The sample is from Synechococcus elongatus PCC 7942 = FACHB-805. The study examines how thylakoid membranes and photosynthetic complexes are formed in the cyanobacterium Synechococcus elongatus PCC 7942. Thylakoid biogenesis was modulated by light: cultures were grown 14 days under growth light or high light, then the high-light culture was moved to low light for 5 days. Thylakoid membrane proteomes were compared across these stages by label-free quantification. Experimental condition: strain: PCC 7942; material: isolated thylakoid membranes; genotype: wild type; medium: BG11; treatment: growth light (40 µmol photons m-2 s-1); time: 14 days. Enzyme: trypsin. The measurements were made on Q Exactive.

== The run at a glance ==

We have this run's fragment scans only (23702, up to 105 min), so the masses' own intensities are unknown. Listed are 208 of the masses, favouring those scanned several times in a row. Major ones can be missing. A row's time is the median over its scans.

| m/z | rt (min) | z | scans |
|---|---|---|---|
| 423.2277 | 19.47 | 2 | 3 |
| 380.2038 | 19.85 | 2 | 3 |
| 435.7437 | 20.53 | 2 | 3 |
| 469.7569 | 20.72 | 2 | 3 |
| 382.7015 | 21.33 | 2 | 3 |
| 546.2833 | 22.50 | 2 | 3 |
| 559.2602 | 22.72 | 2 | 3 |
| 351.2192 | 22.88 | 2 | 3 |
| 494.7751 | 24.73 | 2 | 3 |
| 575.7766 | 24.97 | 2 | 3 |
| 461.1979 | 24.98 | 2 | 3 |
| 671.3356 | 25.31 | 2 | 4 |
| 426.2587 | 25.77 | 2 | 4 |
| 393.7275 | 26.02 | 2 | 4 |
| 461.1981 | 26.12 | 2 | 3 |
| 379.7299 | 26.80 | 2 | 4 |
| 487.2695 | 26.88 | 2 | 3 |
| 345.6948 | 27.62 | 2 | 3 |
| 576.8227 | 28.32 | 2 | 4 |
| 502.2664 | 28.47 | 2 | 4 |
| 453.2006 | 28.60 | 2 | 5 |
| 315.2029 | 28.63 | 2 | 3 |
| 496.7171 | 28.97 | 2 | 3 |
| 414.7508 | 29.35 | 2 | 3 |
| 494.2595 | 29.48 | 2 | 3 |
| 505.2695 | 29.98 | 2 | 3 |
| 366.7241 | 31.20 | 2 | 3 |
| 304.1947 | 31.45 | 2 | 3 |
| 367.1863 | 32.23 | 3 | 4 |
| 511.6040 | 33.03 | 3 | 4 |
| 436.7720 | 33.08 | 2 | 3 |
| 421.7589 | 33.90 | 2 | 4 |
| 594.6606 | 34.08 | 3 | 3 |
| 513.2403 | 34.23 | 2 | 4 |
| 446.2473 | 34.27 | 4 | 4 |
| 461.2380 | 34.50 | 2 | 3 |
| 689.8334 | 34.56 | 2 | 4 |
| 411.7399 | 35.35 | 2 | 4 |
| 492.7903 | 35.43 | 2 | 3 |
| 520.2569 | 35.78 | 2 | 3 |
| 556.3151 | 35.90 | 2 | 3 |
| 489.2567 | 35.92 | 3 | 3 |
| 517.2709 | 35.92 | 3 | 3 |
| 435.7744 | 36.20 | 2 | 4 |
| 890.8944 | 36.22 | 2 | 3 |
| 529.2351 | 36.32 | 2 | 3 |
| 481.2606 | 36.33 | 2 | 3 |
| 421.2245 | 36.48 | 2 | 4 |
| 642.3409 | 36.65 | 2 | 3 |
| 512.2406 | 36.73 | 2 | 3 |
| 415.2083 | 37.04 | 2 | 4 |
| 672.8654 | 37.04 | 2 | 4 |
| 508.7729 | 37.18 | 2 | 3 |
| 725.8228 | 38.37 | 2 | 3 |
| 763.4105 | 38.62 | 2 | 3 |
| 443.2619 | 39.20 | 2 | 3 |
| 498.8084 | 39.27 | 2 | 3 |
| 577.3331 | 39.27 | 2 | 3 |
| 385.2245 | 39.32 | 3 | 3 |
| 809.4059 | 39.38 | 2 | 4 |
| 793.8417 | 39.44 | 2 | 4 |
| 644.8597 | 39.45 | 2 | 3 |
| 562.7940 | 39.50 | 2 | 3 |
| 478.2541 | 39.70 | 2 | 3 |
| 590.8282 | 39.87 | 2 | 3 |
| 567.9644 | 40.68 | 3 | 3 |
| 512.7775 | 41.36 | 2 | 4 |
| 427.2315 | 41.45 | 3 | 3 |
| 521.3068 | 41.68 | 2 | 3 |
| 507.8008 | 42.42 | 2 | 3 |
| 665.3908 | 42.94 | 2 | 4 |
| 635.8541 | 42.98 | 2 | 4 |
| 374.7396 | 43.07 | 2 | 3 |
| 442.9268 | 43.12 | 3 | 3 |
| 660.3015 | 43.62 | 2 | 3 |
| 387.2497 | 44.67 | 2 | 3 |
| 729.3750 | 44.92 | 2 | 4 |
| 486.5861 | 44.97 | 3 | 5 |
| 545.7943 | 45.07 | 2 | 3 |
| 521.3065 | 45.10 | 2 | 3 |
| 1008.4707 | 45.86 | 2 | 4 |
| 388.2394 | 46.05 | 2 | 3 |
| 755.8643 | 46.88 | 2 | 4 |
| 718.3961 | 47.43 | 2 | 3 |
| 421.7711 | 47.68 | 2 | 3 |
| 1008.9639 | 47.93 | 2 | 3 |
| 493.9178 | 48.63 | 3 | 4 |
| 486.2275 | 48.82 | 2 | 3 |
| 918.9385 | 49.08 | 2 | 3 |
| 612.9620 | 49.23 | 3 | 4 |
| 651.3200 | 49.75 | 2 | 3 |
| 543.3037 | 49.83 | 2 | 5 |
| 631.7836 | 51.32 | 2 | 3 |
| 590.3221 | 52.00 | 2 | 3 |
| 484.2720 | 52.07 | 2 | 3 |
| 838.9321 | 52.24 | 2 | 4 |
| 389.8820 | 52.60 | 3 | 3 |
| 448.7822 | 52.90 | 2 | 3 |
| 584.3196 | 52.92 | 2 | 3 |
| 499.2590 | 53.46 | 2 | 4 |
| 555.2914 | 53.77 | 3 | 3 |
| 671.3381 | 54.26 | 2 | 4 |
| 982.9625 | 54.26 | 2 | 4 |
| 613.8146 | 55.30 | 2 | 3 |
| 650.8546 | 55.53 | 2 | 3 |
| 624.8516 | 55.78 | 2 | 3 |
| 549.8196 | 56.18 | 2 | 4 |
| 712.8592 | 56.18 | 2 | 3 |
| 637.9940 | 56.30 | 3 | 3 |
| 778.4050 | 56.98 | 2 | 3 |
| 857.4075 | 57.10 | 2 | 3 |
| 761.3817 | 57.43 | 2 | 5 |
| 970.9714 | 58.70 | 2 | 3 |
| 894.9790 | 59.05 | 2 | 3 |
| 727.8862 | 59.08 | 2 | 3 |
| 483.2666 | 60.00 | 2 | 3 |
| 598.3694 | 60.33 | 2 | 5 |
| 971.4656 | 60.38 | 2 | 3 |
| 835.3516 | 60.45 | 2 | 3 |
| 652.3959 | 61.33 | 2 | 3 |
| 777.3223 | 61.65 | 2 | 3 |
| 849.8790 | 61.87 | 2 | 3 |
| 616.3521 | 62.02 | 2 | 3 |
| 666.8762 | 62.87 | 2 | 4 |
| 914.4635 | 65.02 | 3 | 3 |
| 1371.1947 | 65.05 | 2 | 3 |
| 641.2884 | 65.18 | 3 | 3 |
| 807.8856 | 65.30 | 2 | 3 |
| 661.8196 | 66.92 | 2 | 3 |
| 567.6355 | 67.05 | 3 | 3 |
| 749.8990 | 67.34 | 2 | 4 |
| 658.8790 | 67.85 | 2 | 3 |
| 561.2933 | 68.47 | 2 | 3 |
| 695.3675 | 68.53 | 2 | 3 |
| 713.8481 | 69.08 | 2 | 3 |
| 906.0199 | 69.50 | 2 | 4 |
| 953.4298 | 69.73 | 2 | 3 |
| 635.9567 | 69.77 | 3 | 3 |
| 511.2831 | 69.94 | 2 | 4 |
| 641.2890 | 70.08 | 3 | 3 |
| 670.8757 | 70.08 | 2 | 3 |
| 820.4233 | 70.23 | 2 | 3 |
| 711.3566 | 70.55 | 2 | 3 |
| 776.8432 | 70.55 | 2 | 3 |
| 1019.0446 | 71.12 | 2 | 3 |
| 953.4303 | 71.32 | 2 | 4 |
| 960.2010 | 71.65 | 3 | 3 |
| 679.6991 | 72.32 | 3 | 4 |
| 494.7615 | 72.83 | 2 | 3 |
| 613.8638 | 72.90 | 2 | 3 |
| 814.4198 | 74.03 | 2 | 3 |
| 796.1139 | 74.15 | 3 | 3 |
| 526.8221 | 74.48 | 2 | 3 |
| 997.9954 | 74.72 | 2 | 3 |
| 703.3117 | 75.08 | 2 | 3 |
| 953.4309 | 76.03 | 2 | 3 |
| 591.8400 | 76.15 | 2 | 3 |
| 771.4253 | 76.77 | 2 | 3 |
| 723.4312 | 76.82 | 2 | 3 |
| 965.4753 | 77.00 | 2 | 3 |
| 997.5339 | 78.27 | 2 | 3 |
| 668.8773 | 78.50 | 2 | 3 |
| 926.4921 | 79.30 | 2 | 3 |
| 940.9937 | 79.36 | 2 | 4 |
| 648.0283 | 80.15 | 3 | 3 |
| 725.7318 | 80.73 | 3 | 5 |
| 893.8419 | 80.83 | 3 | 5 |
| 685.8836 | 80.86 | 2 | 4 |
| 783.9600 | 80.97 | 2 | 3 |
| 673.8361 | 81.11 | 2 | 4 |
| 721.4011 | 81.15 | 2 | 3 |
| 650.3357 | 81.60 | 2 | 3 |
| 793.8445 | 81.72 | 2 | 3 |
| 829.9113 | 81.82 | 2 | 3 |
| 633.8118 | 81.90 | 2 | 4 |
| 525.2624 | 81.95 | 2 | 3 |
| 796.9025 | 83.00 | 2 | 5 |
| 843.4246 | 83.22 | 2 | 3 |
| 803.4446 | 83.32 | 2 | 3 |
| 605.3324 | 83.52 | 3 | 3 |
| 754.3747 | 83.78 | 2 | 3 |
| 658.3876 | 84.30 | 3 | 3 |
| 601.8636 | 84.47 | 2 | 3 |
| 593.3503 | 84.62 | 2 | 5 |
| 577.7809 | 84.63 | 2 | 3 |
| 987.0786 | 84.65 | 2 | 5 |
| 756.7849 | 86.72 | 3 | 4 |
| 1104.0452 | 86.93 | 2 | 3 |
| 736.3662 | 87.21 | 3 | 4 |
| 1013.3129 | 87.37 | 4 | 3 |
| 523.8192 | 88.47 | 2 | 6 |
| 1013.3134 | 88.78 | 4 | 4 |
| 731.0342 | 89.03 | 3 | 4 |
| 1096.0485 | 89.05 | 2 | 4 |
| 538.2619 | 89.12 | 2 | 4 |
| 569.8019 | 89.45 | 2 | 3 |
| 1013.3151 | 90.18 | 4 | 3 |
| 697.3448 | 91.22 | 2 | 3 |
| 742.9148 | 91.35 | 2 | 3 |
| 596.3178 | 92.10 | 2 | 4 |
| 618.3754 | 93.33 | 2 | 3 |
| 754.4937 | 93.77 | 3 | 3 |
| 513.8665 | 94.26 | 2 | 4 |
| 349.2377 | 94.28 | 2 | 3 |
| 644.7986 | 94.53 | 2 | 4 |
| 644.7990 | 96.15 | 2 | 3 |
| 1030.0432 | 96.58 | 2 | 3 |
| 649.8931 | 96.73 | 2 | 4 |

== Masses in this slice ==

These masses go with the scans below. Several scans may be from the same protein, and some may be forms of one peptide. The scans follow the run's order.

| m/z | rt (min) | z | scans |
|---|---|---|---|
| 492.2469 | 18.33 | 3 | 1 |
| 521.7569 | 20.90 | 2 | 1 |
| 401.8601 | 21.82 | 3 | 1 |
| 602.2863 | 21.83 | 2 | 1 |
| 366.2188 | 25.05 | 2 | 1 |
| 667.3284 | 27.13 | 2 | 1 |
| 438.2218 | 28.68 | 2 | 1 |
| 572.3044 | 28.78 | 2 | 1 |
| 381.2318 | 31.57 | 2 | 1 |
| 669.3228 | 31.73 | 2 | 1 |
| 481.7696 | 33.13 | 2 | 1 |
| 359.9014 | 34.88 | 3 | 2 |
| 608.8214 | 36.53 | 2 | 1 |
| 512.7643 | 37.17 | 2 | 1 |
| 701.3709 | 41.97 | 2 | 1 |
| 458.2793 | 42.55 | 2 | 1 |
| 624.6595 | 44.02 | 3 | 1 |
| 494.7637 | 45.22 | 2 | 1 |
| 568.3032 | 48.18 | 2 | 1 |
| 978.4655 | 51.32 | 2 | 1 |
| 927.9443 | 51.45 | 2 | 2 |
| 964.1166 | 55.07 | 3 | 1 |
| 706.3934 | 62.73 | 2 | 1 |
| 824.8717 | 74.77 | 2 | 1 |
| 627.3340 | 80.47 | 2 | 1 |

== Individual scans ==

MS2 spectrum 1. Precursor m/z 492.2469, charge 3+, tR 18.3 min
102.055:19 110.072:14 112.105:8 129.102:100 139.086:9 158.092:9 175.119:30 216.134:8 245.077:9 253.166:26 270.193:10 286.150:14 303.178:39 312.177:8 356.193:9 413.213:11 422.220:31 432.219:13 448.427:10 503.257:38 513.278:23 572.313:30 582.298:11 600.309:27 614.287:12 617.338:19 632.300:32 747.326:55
Fragment annotation: 175.119 is y1 | 303.178 is y2 | 432.219 is y3 | 503.257 is y4 | 632.300 is y5 | 747.326 is y6 | 270.193 is b2 | 513.278 is b4 | 600.309 is b5 | 422.220 is b7^2+ | 158.092 is y1-NH3 | 286.150 is y2-NH3 | 614.287 is y5-H2O | 253.166 is b2-NH3 | 582.298 is b5-H2O | 356.193 is b6-NH3^2+ | 413.213 is b7-H2O^2+ | 572.313 is a5 | 216.134 is SK internal | 245.077 is DE internal | 102.055 is imm E
Candidate: LRENSKDEAEQR
Probability correct: 99%

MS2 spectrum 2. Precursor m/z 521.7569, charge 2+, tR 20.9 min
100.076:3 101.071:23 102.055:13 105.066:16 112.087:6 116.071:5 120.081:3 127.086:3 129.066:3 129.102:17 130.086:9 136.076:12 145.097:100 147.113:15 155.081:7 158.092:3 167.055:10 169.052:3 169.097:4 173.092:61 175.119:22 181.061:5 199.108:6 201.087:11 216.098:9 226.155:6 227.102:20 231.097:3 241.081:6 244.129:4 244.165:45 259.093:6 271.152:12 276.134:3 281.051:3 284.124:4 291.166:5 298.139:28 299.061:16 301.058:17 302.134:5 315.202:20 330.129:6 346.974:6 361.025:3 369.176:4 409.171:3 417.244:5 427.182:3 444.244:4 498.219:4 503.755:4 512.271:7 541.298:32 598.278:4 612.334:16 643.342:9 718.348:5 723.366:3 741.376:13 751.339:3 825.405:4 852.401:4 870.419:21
Fragment annotation: 147.113 is y1 | 244.165 is y2 | 315.202 is y3 | 444.244 is y4 | 541.298 is y5 | 271.152 is y5^2+ | 612.334 is y6 | 741.376 is y7 | 870.419 is y8 | 173.092 is b2 | 302.134 is b3 | 129.102 is y1-H2O | 130.086 is y1-NH3 | 226.155 is y2-H2O | 723.366 is y7-H2O | 852.401 is y8-H2O | 155.081 is b2-H2O | 284.124 is b3-H2O | 145.097 is a2 | 169.097 is AP internal | 199.108 is PE-CO internal | 201.087 is AE internal | 227.102 is PE internal | 231.097 is EE-CO internal | 241.081 is EE-H2O internal | 259.093 is EE internal | 298.139 is EAP internal | 330.129 is AEE internal | 369.176 is APEA internal | 427.182 is EEAP internal | 102.055 is imm E
Candidate: TAEEAPEAPK
Probability correct: 99%

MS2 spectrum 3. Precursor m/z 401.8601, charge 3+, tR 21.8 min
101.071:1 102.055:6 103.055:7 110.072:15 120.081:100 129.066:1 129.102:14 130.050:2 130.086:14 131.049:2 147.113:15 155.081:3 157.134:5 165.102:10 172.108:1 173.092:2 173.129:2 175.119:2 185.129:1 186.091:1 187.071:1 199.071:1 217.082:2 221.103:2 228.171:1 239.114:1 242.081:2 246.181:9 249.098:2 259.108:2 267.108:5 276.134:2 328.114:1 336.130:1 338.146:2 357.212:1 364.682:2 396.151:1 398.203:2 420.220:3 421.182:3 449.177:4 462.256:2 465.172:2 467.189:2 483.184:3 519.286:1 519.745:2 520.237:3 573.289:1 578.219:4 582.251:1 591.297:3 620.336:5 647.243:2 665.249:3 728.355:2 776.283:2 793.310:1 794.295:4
Fragment annotation: 147.113 is y1 | 246.181 is y2 | 462.256 is y4 | 591.297 is y5 | 728.355 is y6 | 364.682 is y6^2+ | 276.134 is b2 | 129.102 is y1-H2O | 130.086 is y1-NH3 | 228.171 is y2-H2O | 357.212 is y3-H2O | 573.289 is y5-H2O | 519.745 is y9-H2O^2+ | 259.108 is b2-NH3 | 199.071 is ES-H2O internal | 217.082 is ES internal | 239.114 is EH-CO internal | 249.098 is EH-H2O internal | 267.108 is EH internal | 338.146 is AEH internal | 396.151 is EHE internal | 467.189 is AEHE internal | 483.184 is EHES internal | 101.071 is imm Q | 102.055 is imm E | 110.072 is imm H | 120.081 is imm F
Candidate: FQAEHESEVK
Probability correct: 99%

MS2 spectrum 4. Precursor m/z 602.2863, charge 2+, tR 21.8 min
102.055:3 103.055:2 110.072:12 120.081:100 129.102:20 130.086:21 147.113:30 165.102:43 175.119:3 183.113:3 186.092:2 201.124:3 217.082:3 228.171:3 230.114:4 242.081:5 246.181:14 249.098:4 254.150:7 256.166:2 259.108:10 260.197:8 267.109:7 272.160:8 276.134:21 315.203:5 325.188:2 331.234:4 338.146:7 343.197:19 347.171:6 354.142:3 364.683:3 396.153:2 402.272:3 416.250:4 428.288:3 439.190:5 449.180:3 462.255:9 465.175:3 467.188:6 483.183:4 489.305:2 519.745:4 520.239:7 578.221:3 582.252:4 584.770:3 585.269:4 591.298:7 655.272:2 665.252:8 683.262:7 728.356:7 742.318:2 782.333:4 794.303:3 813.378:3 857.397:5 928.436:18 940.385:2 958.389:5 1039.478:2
The same neutral mass as scan 3, in a different charge state and at about the same time. The peaks in common include that scan's b2, y1, y2, y4, y5, y6 and y6^2+.
Fragment annotation: 147.113 is y1 | 246.181 is y2 | 462.255 is y4 | 591.298 is y5 | 728.356 is y6 | 364.683 is y6^2+ | 857.397 is y7 | 928.436 is y8 | 276.134 is b2 | 347.171 is b3 | 742.318 is b6 | 958.389 is b8 | 129.102 is y1-H2O | 130.086 is y1-NH3 | 228.171 is y2-H2O | 519.745 is y9-H2O^2+ | 520.239 is y9-NH3^2+ | 259.108 is b2-NH3 | 940.385 is b8-H2O | 217.082 is ES internal | 249.098 is EH-H2O internal | 267.109 is EH internal | 338.146 is AEH internal | 354.142 is HES internal | 396.153 is EHE internal | 467.188 is AEHE internal | 483.183 is EHES internal | 102.055 is imm E | 110.072 is imm H | 120.081 is imm F
Candidate: FQAEHESEVK
Probability correct: 99%

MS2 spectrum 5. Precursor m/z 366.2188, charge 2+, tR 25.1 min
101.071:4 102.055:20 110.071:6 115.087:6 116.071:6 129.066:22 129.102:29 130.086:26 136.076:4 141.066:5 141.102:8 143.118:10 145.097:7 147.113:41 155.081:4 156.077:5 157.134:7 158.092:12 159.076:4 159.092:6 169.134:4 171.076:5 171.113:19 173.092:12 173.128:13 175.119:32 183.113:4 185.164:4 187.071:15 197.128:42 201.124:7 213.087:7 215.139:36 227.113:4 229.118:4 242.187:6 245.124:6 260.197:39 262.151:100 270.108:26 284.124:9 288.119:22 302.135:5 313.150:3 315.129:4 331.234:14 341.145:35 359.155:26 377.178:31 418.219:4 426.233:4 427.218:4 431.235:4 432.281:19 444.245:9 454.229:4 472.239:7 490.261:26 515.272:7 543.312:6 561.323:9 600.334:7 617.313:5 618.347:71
Fragment annotation: 147.113 is y1 | 260.197 is y2 | 331.234 is y3 | 432.281 is y4 | 561.323 is y5 | 618.347 is y6 | 171.113 is b2 | 472.239 is b5 | 129.102 is y1-H2O | 130.086 is y1-NH3 | 242.187 is y2-H2O | 543.312 is y5-H2O | 600.334 is y6-H2O | 454.229 is b5-H2O | 143.118 is a2 | 444.245 is a5 | 270.108 is GET-H2O internal | 284.124 is ETA-H2O internal | 288.119 is GET internal | 302.135 is ETA internal | 359.155 is GETA internal | 102.055 is imm E
Candidate: LGETALK
Probability correct: 99%

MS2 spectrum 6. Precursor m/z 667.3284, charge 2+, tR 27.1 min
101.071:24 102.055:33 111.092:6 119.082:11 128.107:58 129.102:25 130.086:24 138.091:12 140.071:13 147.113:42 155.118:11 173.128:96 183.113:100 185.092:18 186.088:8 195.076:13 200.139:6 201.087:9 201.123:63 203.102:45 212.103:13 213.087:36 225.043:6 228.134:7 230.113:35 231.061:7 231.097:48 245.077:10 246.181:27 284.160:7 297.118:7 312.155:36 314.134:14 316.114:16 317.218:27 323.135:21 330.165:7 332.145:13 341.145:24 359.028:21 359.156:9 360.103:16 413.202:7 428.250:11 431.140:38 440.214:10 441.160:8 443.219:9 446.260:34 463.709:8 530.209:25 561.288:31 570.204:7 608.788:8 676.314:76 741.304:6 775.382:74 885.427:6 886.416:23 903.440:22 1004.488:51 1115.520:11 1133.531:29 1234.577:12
Fragment annotation: 147.113 is y1 | 246.181 is y2 | 317.218 is y3 | 446.260 is y4 | 561.288 is y5 | 676.314 is y6 | 775.382 is y7 | 903.440 is y8 | 1004.488 is y9 | 1133.531 is y10 | 1234.577 is y11 | 201.123 is b2 | 330.165 is b3 | 129.102 is y1-H2O | 130.086 is y1-NH3 | 428.250 is y4-H2O | 885.427 is y8-H2O | 886.416 is y8-NH3 | 443.219 is y8-H2O^2+ | 1115.520 is y10-H2O | 608.788 is y11-H2O^2+ | 183.113 is b2-H2O | 312.155 is b3-H2O | 413.202 is b4-H2O | 173.128 is a2 | 200.139 is QV-CO internal | 201.087 is EA internal | 203.102 is TE-CO internal | 212.103 is TQ-H2O internal | 213.087 is TE-H2O internal | 228.134 is QV internal | 230.113 is TQ internal | 231.061 is DD internal | 231.097 is TE internal | 245.077 is DE internal | 314.134 is TET-H2O internal | 316.114 is DEA internal | 332.145 is TET internal | 341.145 is ETQ-H2O internal | 359.156 is ETQ internal | 360.103 is DDE internal | 431.140 is DDEA internal | 101.071 is imm Q | 102.055 is imm E
Candidate: VTETQVDDEAVK
Probability correct: 99%

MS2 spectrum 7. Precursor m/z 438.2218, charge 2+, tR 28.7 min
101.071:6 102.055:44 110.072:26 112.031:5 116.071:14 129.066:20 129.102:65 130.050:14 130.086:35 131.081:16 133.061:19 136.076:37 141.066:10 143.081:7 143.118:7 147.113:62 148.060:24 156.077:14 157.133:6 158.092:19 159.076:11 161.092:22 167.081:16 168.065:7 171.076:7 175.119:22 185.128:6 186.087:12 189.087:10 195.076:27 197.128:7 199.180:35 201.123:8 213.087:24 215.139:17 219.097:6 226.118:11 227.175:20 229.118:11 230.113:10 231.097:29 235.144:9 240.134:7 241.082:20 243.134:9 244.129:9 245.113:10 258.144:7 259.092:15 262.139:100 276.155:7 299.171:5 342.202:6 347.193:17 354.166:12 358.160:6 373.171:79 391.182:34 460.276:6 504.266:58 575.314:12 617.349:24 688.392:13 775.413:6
Fragment annotation: 147.113 is y1 | 262.139 is y2 | 391.182 is y3 | 504.266 is y4 | 617.349 is y5 | 259.092 is b2 | 129.102 is y1-H2O | 130.086 is y1-NH3 | 244.129 is y2-H2O | 245.113 is y2-NH3 | 373.171 is y3-H2O | 241.082 is b2-H2O | 354.166 is b3-H2O | 102.055 is a1 | 231.097 is a2 | 199.180 is LL-CO internal | 215.139 is EL-CO internal | 227.175 is LL internal | 243.134 is EL internal | 358.160 is LED internal
Candidate: EELLEDK
Probability correct: 99%

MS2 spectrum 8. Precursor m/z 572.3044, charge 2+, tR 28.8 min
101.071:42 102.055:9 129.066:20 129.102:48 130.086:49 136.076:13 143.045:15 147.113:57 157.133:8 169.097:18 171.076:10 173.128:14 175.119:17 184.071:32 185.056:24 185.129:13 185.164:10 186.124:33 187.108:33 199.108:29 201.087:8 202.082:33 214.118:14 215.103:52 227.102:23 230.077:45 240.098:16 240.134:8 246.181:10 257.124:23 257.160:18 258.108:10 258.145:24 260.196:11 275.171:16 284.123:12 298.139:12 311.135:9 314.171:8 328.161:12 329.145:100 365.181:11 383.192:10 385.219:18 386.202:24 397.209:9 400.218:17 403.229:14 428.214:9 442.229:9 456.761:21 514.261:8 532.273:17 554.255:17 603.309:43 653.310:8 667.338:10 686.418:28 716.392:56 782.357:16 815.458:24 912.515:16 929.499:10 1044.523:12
Fragment annotation: 147.113 is y1 | 275.171 is y2 | 403.229 is y3 | 532.273 is y4 | 603.309 is y5 | 716.392 is y6 | 815.458 is y7 | 929.499 is y8 | 1044.523 is y9 | 215.103 is b2 | 329.145 is b3 | 428.214 is b4 | 129.102 is y1-H2O | 130.086 is y1-NH3 | 257.160 is y2-H2O | 258.145 is y2-NH3 | 385.219 is y3-H2O | 386.202 is y3-NH3 | 514.261 is y4-H2O | 311.135 is b3-H2O | 187.108 is a2 | 400.218 is a4 | 157.133 is LA-CO internal | 185.129 is LA internal | 186.124 is NV-CO internal | 201.087 is AE internal | 202.082 is DN-CO internal | 214.118 is NV internal | 230.077 is DN internal | 240.098 is EQ-H2O internal | 257.124 is QQ internal | 258.108 is EQ internal | 314.171 is LAE internal | 442.229 is DNVL internal | 101.071 is imm Q | 102.055 is imm E
Candidate: VDNVLAEQQK
Probability correct: 99%

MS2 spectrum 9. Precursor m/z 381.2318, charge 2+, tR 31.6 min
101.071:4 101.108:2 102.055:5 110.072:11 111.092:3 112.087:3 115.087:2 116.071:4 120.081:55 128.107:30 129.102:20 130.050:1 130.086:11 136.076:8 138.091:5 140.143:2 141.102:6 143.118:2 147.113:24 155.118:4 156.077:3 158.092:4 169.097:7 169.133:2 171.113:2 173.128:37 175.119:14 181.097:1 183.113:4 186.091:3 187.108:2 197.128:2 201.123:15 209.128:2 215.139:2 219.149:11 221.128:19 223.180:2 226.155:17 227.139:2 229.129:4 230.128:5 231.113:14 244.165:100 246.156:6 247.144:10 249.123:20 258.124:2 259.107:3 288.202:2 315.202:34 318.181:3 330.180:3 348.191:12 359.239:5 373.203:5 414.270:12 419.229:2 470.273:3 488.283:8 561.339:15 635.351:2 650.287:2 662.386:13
Fragment annotation: 147.113 is y1 | 244.165 is y2 | 315.202 is y3 | 414.270 is y4 | 561.339 is y5 | 662.386 is y6 | 201.123 is b2 | 348.191 is b3 | 129.102 is y1-H2O | 130.086 is y1-NH3 | 226.155 is y2-H2O | 227.139 is y2-NH3 | 183.113 is b2-H2O | 330.180 is b3-H2O | 173.128 is a2 | 141.102 is AP-CO internal | 143.118 is VA-CO internal | 169.097 is AP internal | 171.113 is VA internal | 219.149 is FV-CO internal | 221.128 is TF-CO internal | 231.113 is TF-H2O internal | 247.144 is FV internal | 249.123 is TF internal | 318.181 is FVA internal | 419.229 is TFVA internal | 101.108 is imm K | 120.081 is imm F
Candidate: VTFVAPK
Probability correct: 99%

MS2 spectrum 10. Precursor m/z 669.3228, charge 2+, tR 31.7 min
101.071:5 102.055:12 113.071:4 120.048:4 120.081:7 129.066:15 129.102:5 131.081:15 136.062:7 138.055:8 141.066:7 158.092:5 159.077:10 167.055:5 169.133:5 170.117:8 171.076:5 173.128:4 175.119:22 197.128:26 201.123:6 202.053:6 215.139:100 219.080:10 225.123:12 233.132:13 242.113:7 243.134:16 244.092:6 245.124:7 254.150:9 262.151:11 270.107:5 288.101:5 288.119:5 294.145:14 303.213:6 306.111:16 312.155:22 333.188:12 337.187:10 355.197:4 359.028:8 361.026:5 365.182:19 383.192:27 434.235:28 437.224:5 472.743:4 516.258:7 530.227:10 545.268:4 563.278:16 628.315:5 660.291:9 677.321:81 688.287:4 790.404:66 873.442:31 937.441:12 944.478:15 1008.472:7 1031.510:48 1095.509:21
Fragment annotation: 175.119 is y1 | 262.151 is y2 | 333.188 is y3 | 434.235 is y4 | 563.278 is y5 | 677.321 is y6 | 790.404 is y7 | 937.441 is y8 | 1008.472 is y9 | 1095.509 is y10 | 243.134 is b2 | 158.092 is y1-NH3 | 245.124 is y2-NH3 | 545.268 is y5-H2O | 660.291 is y6-NH3 | 873.442 is y8-CH4SO | 944.478 is y9-CH4SO | 1031.510 is y10-CH4SO | 225.123 is b2-H2O | 312.155 is b3-H2O | 383.192 is b4-H2O | 530.227 is b5-H2O | 102.055 is a1 | 215.139 is a2 | 131.081 is SA-CO internal | 141.066 is SA-H2O internal | 159.077 is SA internal | 173.128 is IS-CO internal | 201.123 is IS internal | 219.080 is AM[+15.9949] internal | 244.092 is NE internal | 288.101 is SAM[+15.9949]-H2O internal | 306.111 is SAM[+15.9949] internal
Candidate: EISAM[+15.9949]INETASR
Probability correct: 99%

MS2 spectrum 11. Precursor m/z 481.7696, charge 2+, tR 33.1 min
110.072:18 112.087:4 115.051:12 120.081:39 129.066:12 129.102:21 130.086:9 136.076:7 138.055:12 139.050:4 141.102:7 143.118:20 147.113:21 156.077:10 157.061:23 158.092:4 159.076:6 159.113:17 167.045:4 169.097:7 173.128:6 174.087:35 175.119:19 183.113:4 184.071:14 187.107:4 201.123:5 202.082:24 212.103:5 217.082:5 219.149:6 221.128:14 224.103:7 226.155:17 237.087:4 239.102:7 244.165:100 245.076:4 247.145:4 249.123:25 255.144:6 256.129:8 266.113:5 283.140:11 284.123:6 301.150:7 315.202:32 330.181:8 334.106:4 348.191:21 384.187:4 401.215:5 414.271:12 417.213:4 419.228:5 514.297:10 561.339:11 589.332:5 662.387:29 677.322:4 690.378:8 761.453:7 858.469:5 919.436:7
Relative to scan 9, this peptide measures about 201.08 Da heavier. The peaks in common include that scan's y1, y2, y3, y4, y5 and y6.
Fragment annotation: 147.113 is y1 | 244.165 is y2 | 315.202 is y3 | 414.271 is y4 | 561.339 is y5 | 662.387 is y6 | 761.453 is y7 | 202.082 is b2 | 301.150 is b3 | 129.102 is y1-H2O | 130.086 is y1-NH3 | 226.155 is y2-H2O | 184.071 is b2-H2O | 283.140 is b3-H2O | 284.123 is b3-NH3 | 384.187 is b4-H2O | 174.087 is a2 | 141.102 is AP-CO internal | 159.113 is SV-CO internal | 169.097 is AP internal | 173.128 is VT-CO internal | 183.113 is VT-H2O internal | 187.107 is SV internal | 201.123 is VT internal | 219.149 is FV-CO internal | 221.128 is TF-CO internal | 247.145 is FV internal | 249.123 is TF internal | 330.181 is VTF-H2O internal | 348.191 is VTF internal | 419.228 is TFVA internal | 120.081 is imm F
Candidate: NSVTFVAPK
Probability correct: 99%

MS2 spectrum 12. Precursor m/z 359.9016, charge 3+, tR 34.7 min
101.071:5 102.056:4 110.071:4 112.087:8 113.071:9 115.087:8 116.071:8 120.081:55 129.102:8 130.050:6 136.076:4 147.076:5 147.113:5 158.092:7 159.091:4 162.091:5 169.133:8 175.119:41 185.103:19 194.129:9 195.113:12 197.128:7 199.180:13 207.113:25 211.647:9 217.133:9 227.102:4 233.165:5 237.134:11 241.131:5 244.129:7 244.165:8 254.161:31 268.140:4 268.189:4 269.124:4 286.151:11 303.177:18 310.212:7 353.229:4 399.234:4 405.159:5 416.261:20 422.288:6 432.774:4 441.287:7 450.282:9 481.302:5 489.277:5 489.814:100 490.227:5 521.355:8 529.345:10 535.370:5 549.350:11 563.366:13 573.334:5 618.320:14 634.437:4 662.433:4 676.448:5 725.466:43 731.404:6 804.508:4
Fragment annotation: 175.119 is y1 | 303.177 is y2 | 416.261 is y3 | 529.345 is y4 | 725.466 is y6 | 441.287 is y7^2+ | 489.814 is y8^2+ | 197.128 is b2 | 353.229 is b3 | 450.282 is b4 | 549.350 is b5 | 662.433 is b6 | 158.092 is y1-NH3 | 286.151 is y2-NH3 | 399.234 is y3-NH3 | 432.774 is y7-NH3^2+ | 481.302 is y8-NH3^2+ | 217.133 is b4-NH3^2+ | 169.133 is a2 | 422.288 is a4 | 521.355 is a5 | 634.437 is a6 | 254.161 is PR internal | 310.212 is PVL internal | 563.366 is PRPVL internal | 676.448 is PRPVLI internal | 101.071 is imm Q | 112.087 is imm R-NH3
Candidate: VPRPVLIQR
Probability correct: 99%

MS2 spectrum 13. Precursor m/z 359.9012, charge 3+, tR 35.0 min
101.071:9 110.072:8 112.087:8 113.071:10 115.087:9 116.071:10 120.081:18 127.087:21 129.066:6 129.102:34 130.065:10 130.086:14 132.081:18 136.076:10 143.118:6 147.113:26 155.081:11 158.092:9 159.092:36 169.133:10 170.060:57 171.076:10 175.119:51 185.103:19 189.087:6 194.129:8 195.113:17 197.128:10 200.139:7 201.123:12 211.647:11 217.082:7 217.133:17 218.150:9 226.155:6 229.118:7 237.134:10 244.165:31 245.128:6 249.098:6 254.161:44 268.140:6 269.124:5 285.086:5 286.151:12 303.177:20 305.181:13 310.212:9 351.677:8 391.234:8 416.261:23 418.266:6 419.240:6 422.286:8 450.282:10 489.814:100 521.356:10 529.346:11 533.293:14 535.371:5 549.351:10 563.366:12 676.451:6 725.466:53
The same precursor as scan 12 and at about the same time. The peaks in common include scan 12's b4, b5, y1, y2, y3, y4, y6 and y8^2+.
Fragment annotation: 175.119 is y1 | 303.177 is y2 | 416.261 is y3 | 529.346 is y4 | 725.466 is y6 | 489.814 is y8^2+ | 197.128 is b2 | 450.282 is b4 | 549.351 is b5 | 158.092 is y1-NH3 | 286.151 is y2-NH3 | 217.133 is b4-NH3^2+ | 169.133 is a2 | 422.286 is a4 | 521.356 is a5 | 310.212 is PVL internal | 563.366 is PRPVL internal | 676.451 is PRPVLI internal | 101.071 is imm Q | 112.087 is imm R-NH3
Candidate: VPRPVLIQR
Probability correct: 99%

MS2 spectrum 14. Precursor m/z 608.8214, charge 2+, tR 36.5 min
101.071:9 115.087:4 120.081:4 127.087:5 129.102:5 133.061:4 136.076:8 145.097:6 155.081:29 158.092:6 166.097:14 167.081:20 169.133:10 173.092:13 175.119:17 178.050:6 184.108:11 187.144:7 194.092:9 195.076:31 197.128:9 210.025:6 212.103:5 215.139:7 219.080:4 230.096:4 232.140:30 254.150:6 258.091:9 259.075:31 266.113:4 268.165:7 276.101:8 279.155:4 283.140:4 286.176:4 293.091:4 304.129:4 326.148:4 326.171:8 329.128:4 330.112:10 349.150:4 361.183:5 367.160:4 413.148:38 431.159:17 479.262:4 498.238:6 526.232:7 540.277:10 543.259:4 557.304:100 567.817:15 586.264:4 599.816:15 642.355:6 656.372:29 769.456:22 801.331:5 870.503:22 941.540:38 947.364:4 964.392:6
Fragment annotation: 175.119 is y1 | 232.140 is y2 | 361.183 is y3 | 557.304 is y5 | 279.155 is y5^2+ | 656.372 is y6 | 769.456 is y7 | 870.503 is y8 | 941.540 is y9 | 276.101 is b2 | 158.092 is y1-NH3 | 540.277 is y5-NH3 | 212.103 is b2-CH4SO | 258.091 is b2-H2O | 259.075 is b2-NH3 | 283.140 is b3-CH4SO | 329.128 is b3-H2O | 330.112 is b3-NH3 | 431.159 is b4-NH3 | 543.259 is b5-H2O | 101.071 is a1 | 599.816 is precursor-H2O^2+ | 145.097 is AT-CO internal | 155.081 is AT-H2O internal | 169.133 is VP-CO internal | 173.092 is AT internal | 187.144 is TL-CO internal | 197.128 is VP internal | 215.139 is TL internal | 219.080 is M[+15.9949]A internal | 268.165 is ATL-H2O internal | 286.176 is ATL internal | 326.171 is PVE internal
Candidate: QM[+15.9949]ATLVPVEGR
Probability correct: 99%

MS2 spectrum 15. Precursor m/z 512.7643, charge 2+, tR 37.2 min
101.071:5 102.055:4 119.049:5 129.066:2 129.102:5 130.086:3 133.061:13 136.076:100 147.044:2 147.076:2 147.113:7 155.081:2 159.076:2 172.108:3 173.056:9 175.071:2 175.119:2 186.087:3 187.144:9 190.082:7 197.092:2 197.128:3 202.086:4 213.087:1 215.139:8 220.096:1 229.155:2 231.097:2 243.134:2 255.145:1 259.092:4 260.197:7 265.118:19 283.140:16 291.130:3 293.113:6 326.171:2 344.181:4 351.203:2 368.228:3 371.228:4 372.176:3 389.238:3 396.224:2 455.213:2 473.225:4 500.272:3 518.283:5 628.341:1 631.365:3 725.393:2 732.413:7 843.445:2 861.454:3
Fragment annotation: 147.113 is y1 | 260.197 is y2 | 389.238 is y3 | 518.283 is y4 | 631.365 is y5 | 732.413 is y6 | 861.454 is y7 | 293.113 is b2 | 129.102 is y1-H2O | 130.086 is y1-NH3 | 371.228 is y3-H2O | 500.272 is y4-H2O | 843.445 is y7-H2O | 265.118 is a2 | 187.144 is TI-CO internal | 197.128 is TI-H2O internal | 213.087 is ET-H2O internal | 215.139 is TI internal | 231.097 is ET internal | 243.134 is IE internal | 259.092 is EE internal | 326.171 is ETI-H2O internal | 344.181 is ETI internal | 372.176 is IEE internal | 473.225 is ETIE internal | 102.055 is imm E | 136.076 is imm Y
Candidate: YETIEELK
Probability correct: 99%

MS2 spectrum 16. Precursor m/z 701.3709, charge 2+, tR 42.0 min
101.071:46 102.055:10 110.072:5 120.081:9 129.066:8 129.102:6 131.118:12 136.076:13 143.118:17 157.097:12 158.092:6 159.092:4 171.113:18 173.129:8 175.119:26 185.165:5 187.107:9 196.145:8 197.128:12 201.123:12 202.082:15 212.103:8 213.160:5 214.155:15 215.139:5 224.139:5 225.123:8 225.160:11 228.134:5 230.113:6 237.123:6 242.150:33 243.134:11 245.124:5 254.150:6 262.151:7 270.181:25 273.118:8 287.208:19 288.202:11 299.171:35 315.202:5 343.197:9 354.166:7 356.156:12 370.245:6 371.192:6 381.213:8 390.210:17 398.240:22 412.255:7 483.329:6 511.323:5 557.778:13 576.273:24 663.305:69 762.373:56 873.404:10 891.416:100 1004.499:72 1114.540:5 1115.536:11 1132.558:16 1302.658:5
Fragment annotation: 175.119 is y1 | 262.151 is y2 | 390.210 is y3 | 576.273 is y5 | 663.305 is y6 | 762.373 is y7 | 891.416 is y8 | 1004.499 is y9 | 1132.558 is y10 | 1302.658 is y12 | 157.097 is b2 | 270.181 is b3 | 398.240 is b4 | 511.323 is b5 | 158.092 is y1-NH3 | 245.124 is y2-NH3 | 873.404 is y8-H2O | 1114.540 is y10-H2O | 1115.536 is y10-NH3 | 557.778 is y10-H2O^2+ | 381.213 is b4-NH3 | 129.102 is a2 | 370.245 is a4 | 483.329 is a5 | 143.118 is GL-CO internal | 171.113 is GL internal | 187.107 is VS internal | 214.155 is LQ-CO internal | 215.139 is IE-CO internal | 225.123 is IE-H2O internal | 242.150 is LQ internal | 243.134 is IE internal | 299.171 is GLQ internal | 371.192 is QIE internal | 412.255 is GLQI internal | 101.071 is imm Q | 102.055 is imm E
Candidate: VGLQIEVSGEQSR
Probability correct: 99%

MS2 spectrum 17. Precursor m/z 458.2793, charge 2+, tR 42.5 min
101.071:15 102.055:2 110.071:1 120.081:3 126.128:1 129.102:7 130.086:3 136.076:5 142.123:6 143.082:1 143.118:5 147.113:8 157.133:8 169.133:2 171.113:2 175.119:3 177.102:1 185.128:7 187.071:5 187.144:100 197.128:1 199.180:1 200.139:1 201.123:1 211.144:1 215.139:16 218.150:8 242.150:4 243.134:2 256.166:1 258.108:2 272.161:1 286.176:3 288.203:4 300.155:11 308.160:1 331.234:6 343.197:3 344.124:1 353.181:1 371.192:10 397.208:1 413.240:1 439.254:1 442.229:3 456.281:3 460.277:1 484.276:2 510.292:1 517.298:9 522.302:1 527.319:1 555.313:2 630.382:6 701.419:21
Fragment annotation: 147.113 is y1 | 218.150 is y2 | 331.234 is y3 | 460.277 is y4 | 517.298 is y5 | 630.382 is y6 | 701.419 is y7 | 215.139 is b2 | 286.176 is b3 | 456.281 is b5 | 129.102 is y1-H2O | 130.086 is y1-NH3 | 200.139 is y2-H2O | 201.123 is y2-NH3 | 197.128 is b2-H2O | 187.144 is a2 | 143.118 is LG-CO internal | 157.133 is IA-CO internal | 171.113 is LG internal | 185.128 is IA internal | 187.071 is GE internal | 242.150 is ALG internal | 243.134 is EL internal | 300.155 is LGE internal | 371.192 is ALGE internal | 413.240 is LGEL internal | 102.055 is imm E
Candidate: TIALGELAK
Probability correct: 99%

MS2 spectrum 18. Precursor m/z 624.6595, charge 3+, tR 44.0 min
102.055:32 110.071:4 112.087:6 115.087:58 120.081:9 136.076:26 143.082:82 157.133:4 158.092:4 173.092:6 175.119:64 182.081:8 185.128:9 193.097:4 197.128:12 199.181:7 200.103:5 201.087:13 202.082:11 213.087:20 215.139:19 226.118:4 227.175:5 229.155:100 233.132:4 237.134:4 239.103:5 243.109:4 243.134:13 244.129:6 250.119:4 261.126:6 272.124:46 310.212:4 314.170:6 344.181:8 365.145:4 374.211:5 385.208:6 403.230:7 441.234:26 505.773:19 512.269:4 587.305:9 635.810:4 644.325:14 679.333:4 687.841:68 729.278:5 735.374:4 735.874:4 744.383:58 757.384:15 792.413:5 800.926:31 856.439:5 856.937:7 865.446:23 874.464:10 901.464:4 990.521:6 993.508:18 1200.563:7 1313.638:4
Fragment annotation: 175.119 is y1 | 403.230 is y3 | 757.384 is y6 | 505.773 is y8^2+ | 587.305 is y9^2+ | 644.325 is y10^2+ | 687.841 is y11^2+ | 744.383 is y12^2+ | 800.926 is y13^2+ | 865.446 is y14^2+ | 143.082 is b2 | 272.124 is b3 | 385.208 is b4 | 735.374 is b13^2+ | 158.092 is y1-NH3 | 993.508 is y8-NH3 | 635.810 is y10-NH3^2+ | 679.333 is y11-NH3^2+ | 735.874 is y12-NH3^2+ | 792.413 is y13-NH3^2+ | 856.439 is y14-H2O^2+ | 856.937 is y14-NH3^2+ | 115.087 is a2 | 244.129 is a3 | 173.092 is AE-CO internal | 199.181 is LL-CO internal | 201.087 is AE internal | 202.082 is SN internal | 215.139 is EL-CO internal | 226.118 is PQ internal | 227.175 is LL internal | 243.134 is EL internal | 314.170 is AEL internal | 365.145 is SNY internal | 102.055 is imm E | 112.087 is imm R-NH3 | 136.076 is imm Y
Candidate: AAELLSNYPRPQEIDR
Probability correct: 99%

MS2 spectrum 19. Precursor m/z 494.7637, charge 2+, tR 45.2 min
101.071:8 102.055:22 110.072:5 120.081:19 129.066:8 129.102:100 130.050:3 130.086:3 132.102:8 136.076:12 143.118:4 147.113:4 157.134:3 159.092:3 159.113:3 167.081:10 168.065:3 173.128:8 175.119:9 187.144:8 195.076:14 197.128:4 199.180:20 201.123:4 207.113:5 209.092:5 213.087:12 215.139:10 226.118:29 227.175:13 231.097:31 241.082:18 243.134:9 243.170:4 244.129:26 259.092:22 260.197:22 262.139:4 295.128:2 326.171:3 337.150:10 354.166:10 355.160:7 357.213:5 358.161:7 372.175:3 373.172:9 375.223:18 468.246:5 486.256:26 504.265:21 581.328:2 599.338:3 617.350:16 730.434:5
Compared with scan 7, the neutral mass is about 113.08 Da heavier. Shared peaks include scan 7's b2. Moved by the same mass: that scan's y1 to 260.197 (y2 here), y2 to 375.223 (y3 here), y3 to 504.265 (y4 here), y4 to 617.350 (y5 here), y5 to 730.434 (y6 here).
Fragment annotation: 132.102 is y1 | 260.197 is y2 | 375.223 is y3 | 504.265 is y4 | 617.350 is y5 | 730.434 is y6 | 259.092 is b2 | 372.175 is b3 | 243.170 is y2-NH3 | 357.213 is y3-H2O | 486.256 is y4-H2O | 599.338 is y5-H2O | 241.082 is b2-H2O | 354.166 is b3-H2O | 102.055 is a1 | 231.097 is a2 | 355.160 is EDK-H2O internal | 358.161 is LED internal | 373.172 is EDK internal
Candidate: EELLEDKL
Probability correct: 99%

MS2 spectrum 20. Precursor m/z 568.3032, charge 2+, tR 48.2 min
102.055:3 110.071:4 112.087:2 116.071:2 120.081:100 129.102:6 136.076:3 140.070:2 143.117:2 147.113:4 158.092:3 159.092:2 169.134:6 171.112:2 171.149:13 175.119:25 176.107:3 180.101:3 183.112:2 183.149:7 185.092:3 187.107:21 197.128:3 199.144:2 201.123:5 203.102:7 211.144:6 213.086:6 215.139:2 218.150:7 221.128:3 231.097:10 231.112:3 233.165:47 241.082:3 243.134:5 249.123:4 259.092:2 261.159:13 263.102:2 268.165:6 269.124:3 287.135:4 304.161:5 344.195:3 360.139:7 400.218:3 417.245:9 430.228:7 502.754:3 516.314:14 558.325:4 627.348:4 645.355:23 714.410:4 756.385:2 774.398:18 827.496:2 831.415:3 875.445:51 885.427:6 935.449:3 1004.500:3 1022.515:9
Fragment annotation: 175.119 is y1 | 304.161 is y2 | 417.245 is y3 | 516.314 is y4 | 645.355 is y5 | 774.398 is y6 | 875.445 is y7 | 1022.515 is y8 | 261.159 is b2 | 158.092 is y1-NH3 | 287.135 is y2-NH3 | 400.218 is y3-NH3 | 627.348 is y5-H2O | 756.385 is y6-H2O | 1004.500 is y8-H2O | 502.754 is y8-H2O^2+ | 344.195 is b3-H2O | 233.165 is a2 | 203.102 is TE-CO internal | 213.086 is TE-H2O internal | 215.139 is LE-CO internal | 221.128 is FT-CO internal | 231.097 is TE internal | 231.112 is FT-H2O internal | 241.082 is EE-H2O internal | 243.134 is LE internal | 249.123 is FT internal | 259.092 is EE internal | 360.139 is TEE internal | 102.055 is imm E | 112.087 is imm R-NH3 | 120.081 is imm F
Candidate: LFTEEVLER
Probability correct: 99%

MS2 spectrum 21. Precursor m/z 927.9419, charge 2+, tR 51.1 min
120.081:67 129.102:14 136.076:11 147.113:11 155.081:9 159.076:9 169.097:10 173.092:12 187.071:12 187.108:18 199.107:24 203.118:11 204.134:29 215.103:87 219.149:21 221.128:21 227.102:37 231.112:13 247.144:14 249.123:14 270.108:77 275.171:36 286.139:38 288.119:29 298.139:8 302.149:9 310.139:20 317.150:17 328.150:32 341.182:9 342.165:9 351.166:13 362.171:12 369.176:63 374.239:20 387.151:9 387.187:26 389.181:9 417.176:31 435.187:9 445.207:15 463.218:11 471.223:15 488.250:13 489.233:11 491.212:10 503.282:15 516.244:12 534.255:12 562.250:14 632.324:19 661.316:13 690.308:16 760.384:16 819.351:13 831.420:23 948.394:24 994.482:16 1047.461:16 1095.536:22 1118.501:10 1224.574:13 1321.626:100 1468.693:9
Fragment annotation: 147.113 is y1 | 204.134 is y2 | 275.171 is y3 | 374.239 is y4 | 503.282 is y5 | 632.324 is y6 | 760.384 is y7 | 831.420 is y8 | 994.482 is y9 | 1095.536 is y10 | 1224.574 is y11 | 1321.626 is y12 | 661.316 is y12^2+ | 1468.693 is y13 | 215.103 is b2 | 286.139 is b3 | 387.187 is b4 | 534.255 is b5 | 129.102 is y1-H2O | 489.233 is y9-NH3^2+ | 369.176 is b4-H2O | 516.244 is b5-H2O | 187.108 is a2 | 155.081 is AT-H2O internal | 159.076 is DA-CO internal | 173.092 is AT internal | 187.071 is DA internal | 199.107 is PE-CO internal | 221.128 is TF-CO internal | 227.102 is PE internal | 231.112 is TF-H2O internal | 249.123 is TF internal | 270.108 is DAT-H2O internal | 288.119 is DAT internal | 310.139 is PET-H2O internal | 328.150 is PET internal | 387.151 is QEE internal | 435.187 is DATF internal | 491.212 is PETY internal | 562.250 is PETYA internal | 690.308 is PETYAQ internal | 120.081 is imm F | 136.076 is imm Y
Candidate: VDATFPETYAQEEVAGK
Probability correct: 99%

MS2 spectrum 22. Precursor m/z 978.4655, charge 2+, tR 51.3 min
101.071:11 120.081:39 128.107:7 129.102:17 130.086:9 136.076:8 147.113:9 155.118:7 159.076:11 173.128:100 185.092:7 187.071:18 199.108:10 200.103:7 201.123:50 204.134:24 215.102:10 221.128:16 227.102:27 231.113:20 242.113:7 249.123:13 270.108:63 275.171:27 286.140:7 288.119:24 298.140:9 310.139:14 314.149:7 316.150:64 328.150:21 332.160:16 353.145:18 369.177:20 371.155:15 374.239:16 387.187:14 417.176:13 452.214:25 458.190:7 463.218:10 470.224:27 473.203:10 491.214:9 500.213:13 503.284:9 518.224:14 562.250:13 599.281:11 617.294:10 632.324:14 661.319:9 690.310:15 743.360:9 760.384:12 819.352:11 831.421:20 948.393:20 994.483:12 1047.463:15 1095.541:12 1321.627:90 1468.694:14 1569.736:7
Relative to scan 21, the neutral mass is about 101.05 Da heavier. The peaks in common include that scan's y6, y7, y8, y9, y10, y12, y12^2+ and y13. Shifted by that mass: scan 21's b2 to 316.150 (b3 here), b3 to 387.187 (b4 here).
Fragment annotation: 147.113 is y1 | 204.134 is y2 | 275.171 is y3 | 374.239 is y4 | 503.284 is y5 | 632.324 is y6 | 760.384 is y7 | 831.421 is y8 | 994.483 is y9 | 1095.541 is y10 | 1321.627 is y12 | 661.319 is y12^2+ | 1468.694 is y13 | 1569.736 is y14 | 201.123 is b2 | 316.150 is b3 | 387.187 is b4 | 129.102 is y1-H2O | 130.086 is y1-NH3 | 743.360 is y7-NH3 | 298.140 is b3-H2O | 369.177 is b4-H2O | 470.224 is b5-H2O | 617.294 is b6-H2O | 173.128 is a2 | 159.076 is DA-CO internal | 187.071 is DA internal | 199.108 is PE-CO internal | 200.103 is AQ internal | 215.102 is VD internal | 221.128 is TF-CO internal | 227.102 is PE internal | 231.113 is TF-H2O internal | 249.123 is TF internal | 270.108 is DAT-H2O internal | 286.140 is VDA internal | 288.119 is DAT internal | 310.139 is PET-H2O internal | 328.150 is PET internal | 458.190 is AQEE internal | 491.214 is PETY internal | 562.250 is PETYA internal | 690.310 is PETYAQ internal | 101.071 is imm Q | 120.081 is imm F | 136.076 is imm Y
Candidate: TVDATFPETYAQEEVAGK
Probability correct: 99%

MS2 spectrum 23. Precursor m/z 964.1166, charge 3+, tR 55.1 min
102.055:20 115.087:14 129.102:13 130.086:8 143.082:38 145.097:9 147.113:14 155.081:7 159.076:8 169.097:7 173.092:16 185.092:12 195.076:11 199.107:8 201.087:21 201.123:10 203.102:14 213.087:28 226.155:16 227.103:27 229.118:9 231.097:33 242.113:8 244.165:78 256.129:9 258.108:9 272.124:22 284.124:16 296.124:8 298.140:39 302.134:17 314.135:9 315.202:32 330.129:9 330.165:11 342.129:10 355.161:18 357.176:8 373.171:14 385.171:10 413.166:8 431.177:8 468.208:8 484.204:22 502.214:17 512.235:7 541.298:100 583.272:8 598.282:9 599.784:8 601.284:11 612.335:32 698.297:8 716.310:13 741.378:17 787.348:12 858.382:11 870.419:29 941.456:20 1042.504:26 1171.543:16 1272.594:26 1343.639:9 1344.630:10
Relative to scan 2, this peptide measures about 1847.83 Da heavier. The peaks in common include that scan's y1, y2, y3, y5, y6, y7 and y8.
Fragment annotation: 147.113 is y1 | 244.165 is y2 | 315.202 is y3 | 541.298 is y5 | 612.335 is y6 | 741.378 is y7 | 870.419 is y8 | 941.456 is y9 | 1042.504 is y10 | 1171.543 is y11 | 1272.594 is y12 | 1343.639 is y13 | 143.082 is b2 | 272.124 is b3 | 373.171 is b4 | 502.214 is b5 | 601.284 is b6 | 716.310 is b7 | 787.348 is b8 | 858.382 is b9 | 129.102 is y1-H2O | 130.086 is y1-NH3 | 226.155 is y2-H2O | 355.161 is b4-H2O | 484.204 is b5-H2O | 583.272 is b6-H2O | 698.297 is b7-H2O | 115.087 is a2 | 145.097 is AT-CO internal | 155.081 is AT-H2O internal | 159.076 is AS internal | 169.097 is AP internal | 173.092 is AT internal | 185.092 is TT-H2O internal | 199.107 is PE-CO internal | 201.087 is AE internal | 201.123 is TV internal | 203.102 is TT internal | 213.087 is ET-H2O internal | 227.103 is PE internal | 229.118 is EV internal | 231.097 is ET internal | 258.108 is DAA internal | 284.124 is AET-H2O internal | 298.140 is EAP internal | 302.134 is AET internal | 330.129 is AEE internal | 330.165 is TEV internal | 357.176 is VDAA internal | 431.177 is AETE internal | 102.055 is imm E
Candidate: AAETEVDAASATVETTATETAEEAPEAPK
Probability correct: 99%

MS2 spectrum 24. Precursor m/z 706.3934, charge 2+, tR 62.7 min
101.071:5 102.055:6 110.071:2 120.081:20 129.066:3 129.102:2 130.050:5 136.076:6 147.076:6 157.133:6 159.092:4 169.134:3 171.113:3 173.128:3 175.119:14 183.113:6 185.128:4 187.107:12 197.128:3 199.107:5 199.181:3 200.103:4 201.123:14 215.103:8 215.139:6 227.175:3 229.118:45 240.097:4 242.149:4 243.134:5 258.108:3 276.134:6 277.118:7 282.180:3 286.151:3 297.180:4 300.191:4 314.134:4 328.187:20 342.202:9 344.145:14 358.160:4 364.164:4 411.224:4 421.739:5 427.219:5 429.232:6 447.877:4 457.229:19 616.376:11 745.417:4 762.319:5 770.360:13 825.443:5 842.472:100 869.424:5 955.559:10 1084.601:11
Fragment annotation: 175.119 is y1 | 616.376 is y5 | 745.417 is y6 | 842.472 is y7 | 421.739 is y7^2+ | 955.559 is y8 | 1084.601 is y9 | 229.118 is b2 | 328.187 is b3 | 457.229 is b4 | 286.151 is y2-NH3 | 825.443 is y7-NH3 | 201.123 is a2 | 300.191 is a3 | 429.232 is a4 | 187.107 is DV-CO internal | 199.181 is LL-CO internal | 215.103 is DV internal | 215.139 is EI-CO internal | 227.175 is LL internal | 242.149 is LQ internal | 243.134 is EI internal | 314.134 is PES internal | 342.202 is VEI internal | 344.145 is DVE internal | 427.219 is IPES internal | 101.071 is imm Q | 102.055 is imm E
Candidate: LDVEIPESLLQR
Probability correct: 99%

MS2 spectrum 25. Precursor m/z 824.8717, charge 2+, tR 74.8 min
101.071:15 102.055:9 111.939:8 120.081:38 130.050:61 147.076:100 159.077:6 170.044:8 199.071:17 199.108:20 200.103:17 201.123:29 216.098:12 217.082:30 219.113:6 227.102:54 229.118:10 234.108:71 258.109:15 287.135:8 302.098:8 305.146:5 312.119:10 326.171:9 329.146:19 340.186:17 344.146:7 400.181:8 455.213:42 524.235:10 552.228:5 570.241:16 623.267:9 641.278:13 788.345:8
Fragment annotation: 147.076 is y1 | 234.108 is y2 | 305.146 is y3 | 229.118 is b2 | 326.171 is b3 | 455.213 is b4 | 130.050 is y1-NH3 | 216.098 is y2-H2O | 217.082 is y2-NH3 | 287.135 is y3-H2O | 201.123 is a2 | 159.077 is AS internal | 199.108 is PE-CO internal | 200.103 is AQ internal | 219.113 is AF internal | 227.102 is PE internal | 258.109 is QE internal | 302.098 is DDA internal | 329.146 is AQE internal | 340.186 is LPE internal | 344.146 is LDD internal | 400.181 is AQEA internal | 570.241 is PELDD internal | 641.278 is PELDDA internal | 101.071 is imm Q | 102.055 is imm E | 120.081 is imm F
Candidate: DLPELDDAFAQEASQ
Probability correct: 90%

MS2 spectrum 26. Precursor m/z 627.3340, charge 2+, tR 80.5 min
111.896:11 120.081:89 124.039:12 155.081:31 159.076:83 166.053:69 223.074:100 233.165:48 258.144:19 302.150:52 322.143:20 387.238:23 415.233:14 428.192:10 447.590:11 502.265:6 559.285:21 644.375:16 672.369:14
Fragment annotation: 166.053 is y1 | 223.074 is y2 | 322.143 is y3 | 415.233 is b4 | 159.076 is y2-CH4SO | 258.144 is y3-CH4SO | 233.165 is a2 | 387.238 is a4 | 155.081 is PG internal | 302.150 is PGF internal | 502.265 is PGFIS internal | 559.285 is PGFISG internal | 120.081 is imm F
Candidate: FIPGFISGIVGM[+15.9949]
Probability correct: 85%

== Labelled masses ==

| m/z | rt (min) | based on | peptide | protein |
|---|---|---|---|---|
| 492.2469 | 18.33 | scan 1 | LRENSKDEAEQR | tig |
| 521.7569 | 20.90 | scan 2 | TAEEAPEAPK | tig |
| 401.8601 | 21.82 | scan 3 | FQAEHESEVK | tig |
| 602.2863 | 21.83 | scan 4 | FQAEHESEVK | tig |
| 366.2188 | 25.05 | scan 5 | LGETALK | tig |
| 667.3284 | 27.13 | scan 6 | VTETQVDDEAVK | tig |
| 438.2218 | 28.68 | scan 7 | EELLEDK | tig |
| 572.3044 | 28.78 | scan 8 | VDNVLAEQQK | tig |
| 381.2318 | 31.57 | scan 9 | VTFVAPK | tig |
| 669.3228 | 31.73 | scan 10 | EISAM[+15.9949]INETASR | tig |
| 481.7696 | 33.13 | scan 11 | NSVTFVAPK | tig |
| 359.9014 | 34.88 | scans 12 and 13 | VPRPVLIQR | tig |
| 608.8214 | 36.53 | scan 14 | QM[+15.9949]ATLVPVEGR | tig |
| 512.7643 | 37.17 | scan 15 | YETIEELK | tig |
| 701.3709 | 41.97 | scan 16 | VGLQIEVSGEQSR | tig |
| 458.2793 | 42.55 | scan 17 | TIALGELAK | tig |
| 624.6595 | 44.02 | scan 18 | AAELLSNYPRPQEIDR | tig |
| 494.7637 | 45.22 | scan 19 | EELLEDKL | tig |
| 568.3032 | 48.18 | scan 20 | LFTEEVLER | tig |
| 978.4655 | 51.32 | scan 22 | TVDATFPETYAQEEVAGK | tig |
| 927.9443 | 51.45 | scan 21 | VDATFPETYAQEEVAGK | tig |
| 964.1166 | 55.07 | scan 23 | AAETEVDAASATVETTATETAEEAPEAPK | tig |
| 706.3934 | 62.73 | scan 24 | LDVEIPESLLQR | tig |
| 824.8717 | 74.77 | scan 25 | DLPELDDAFAQEASQ | tig |
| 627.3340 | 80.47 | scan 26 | FIPGFISGIVGM[+15.9949] | tig |

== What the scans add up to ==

- Scans 1, 2, 3, 4, 5, 6, 7, 8, 9, 10, 11, 12, 13, 14, 15, 16, 17, 18, 19, 20, 21, 22, 23, 24, 25 and 26: 24 peptides of Trigger factor (tig, Q935Z3). These scans cover residues 15-27, 51-66, 146-166, 206-217, 224-241, 256-278, 285-294, 309-332, 343-363, 367-387, 390-405, 414-421 and 429-466 of its 474 residues.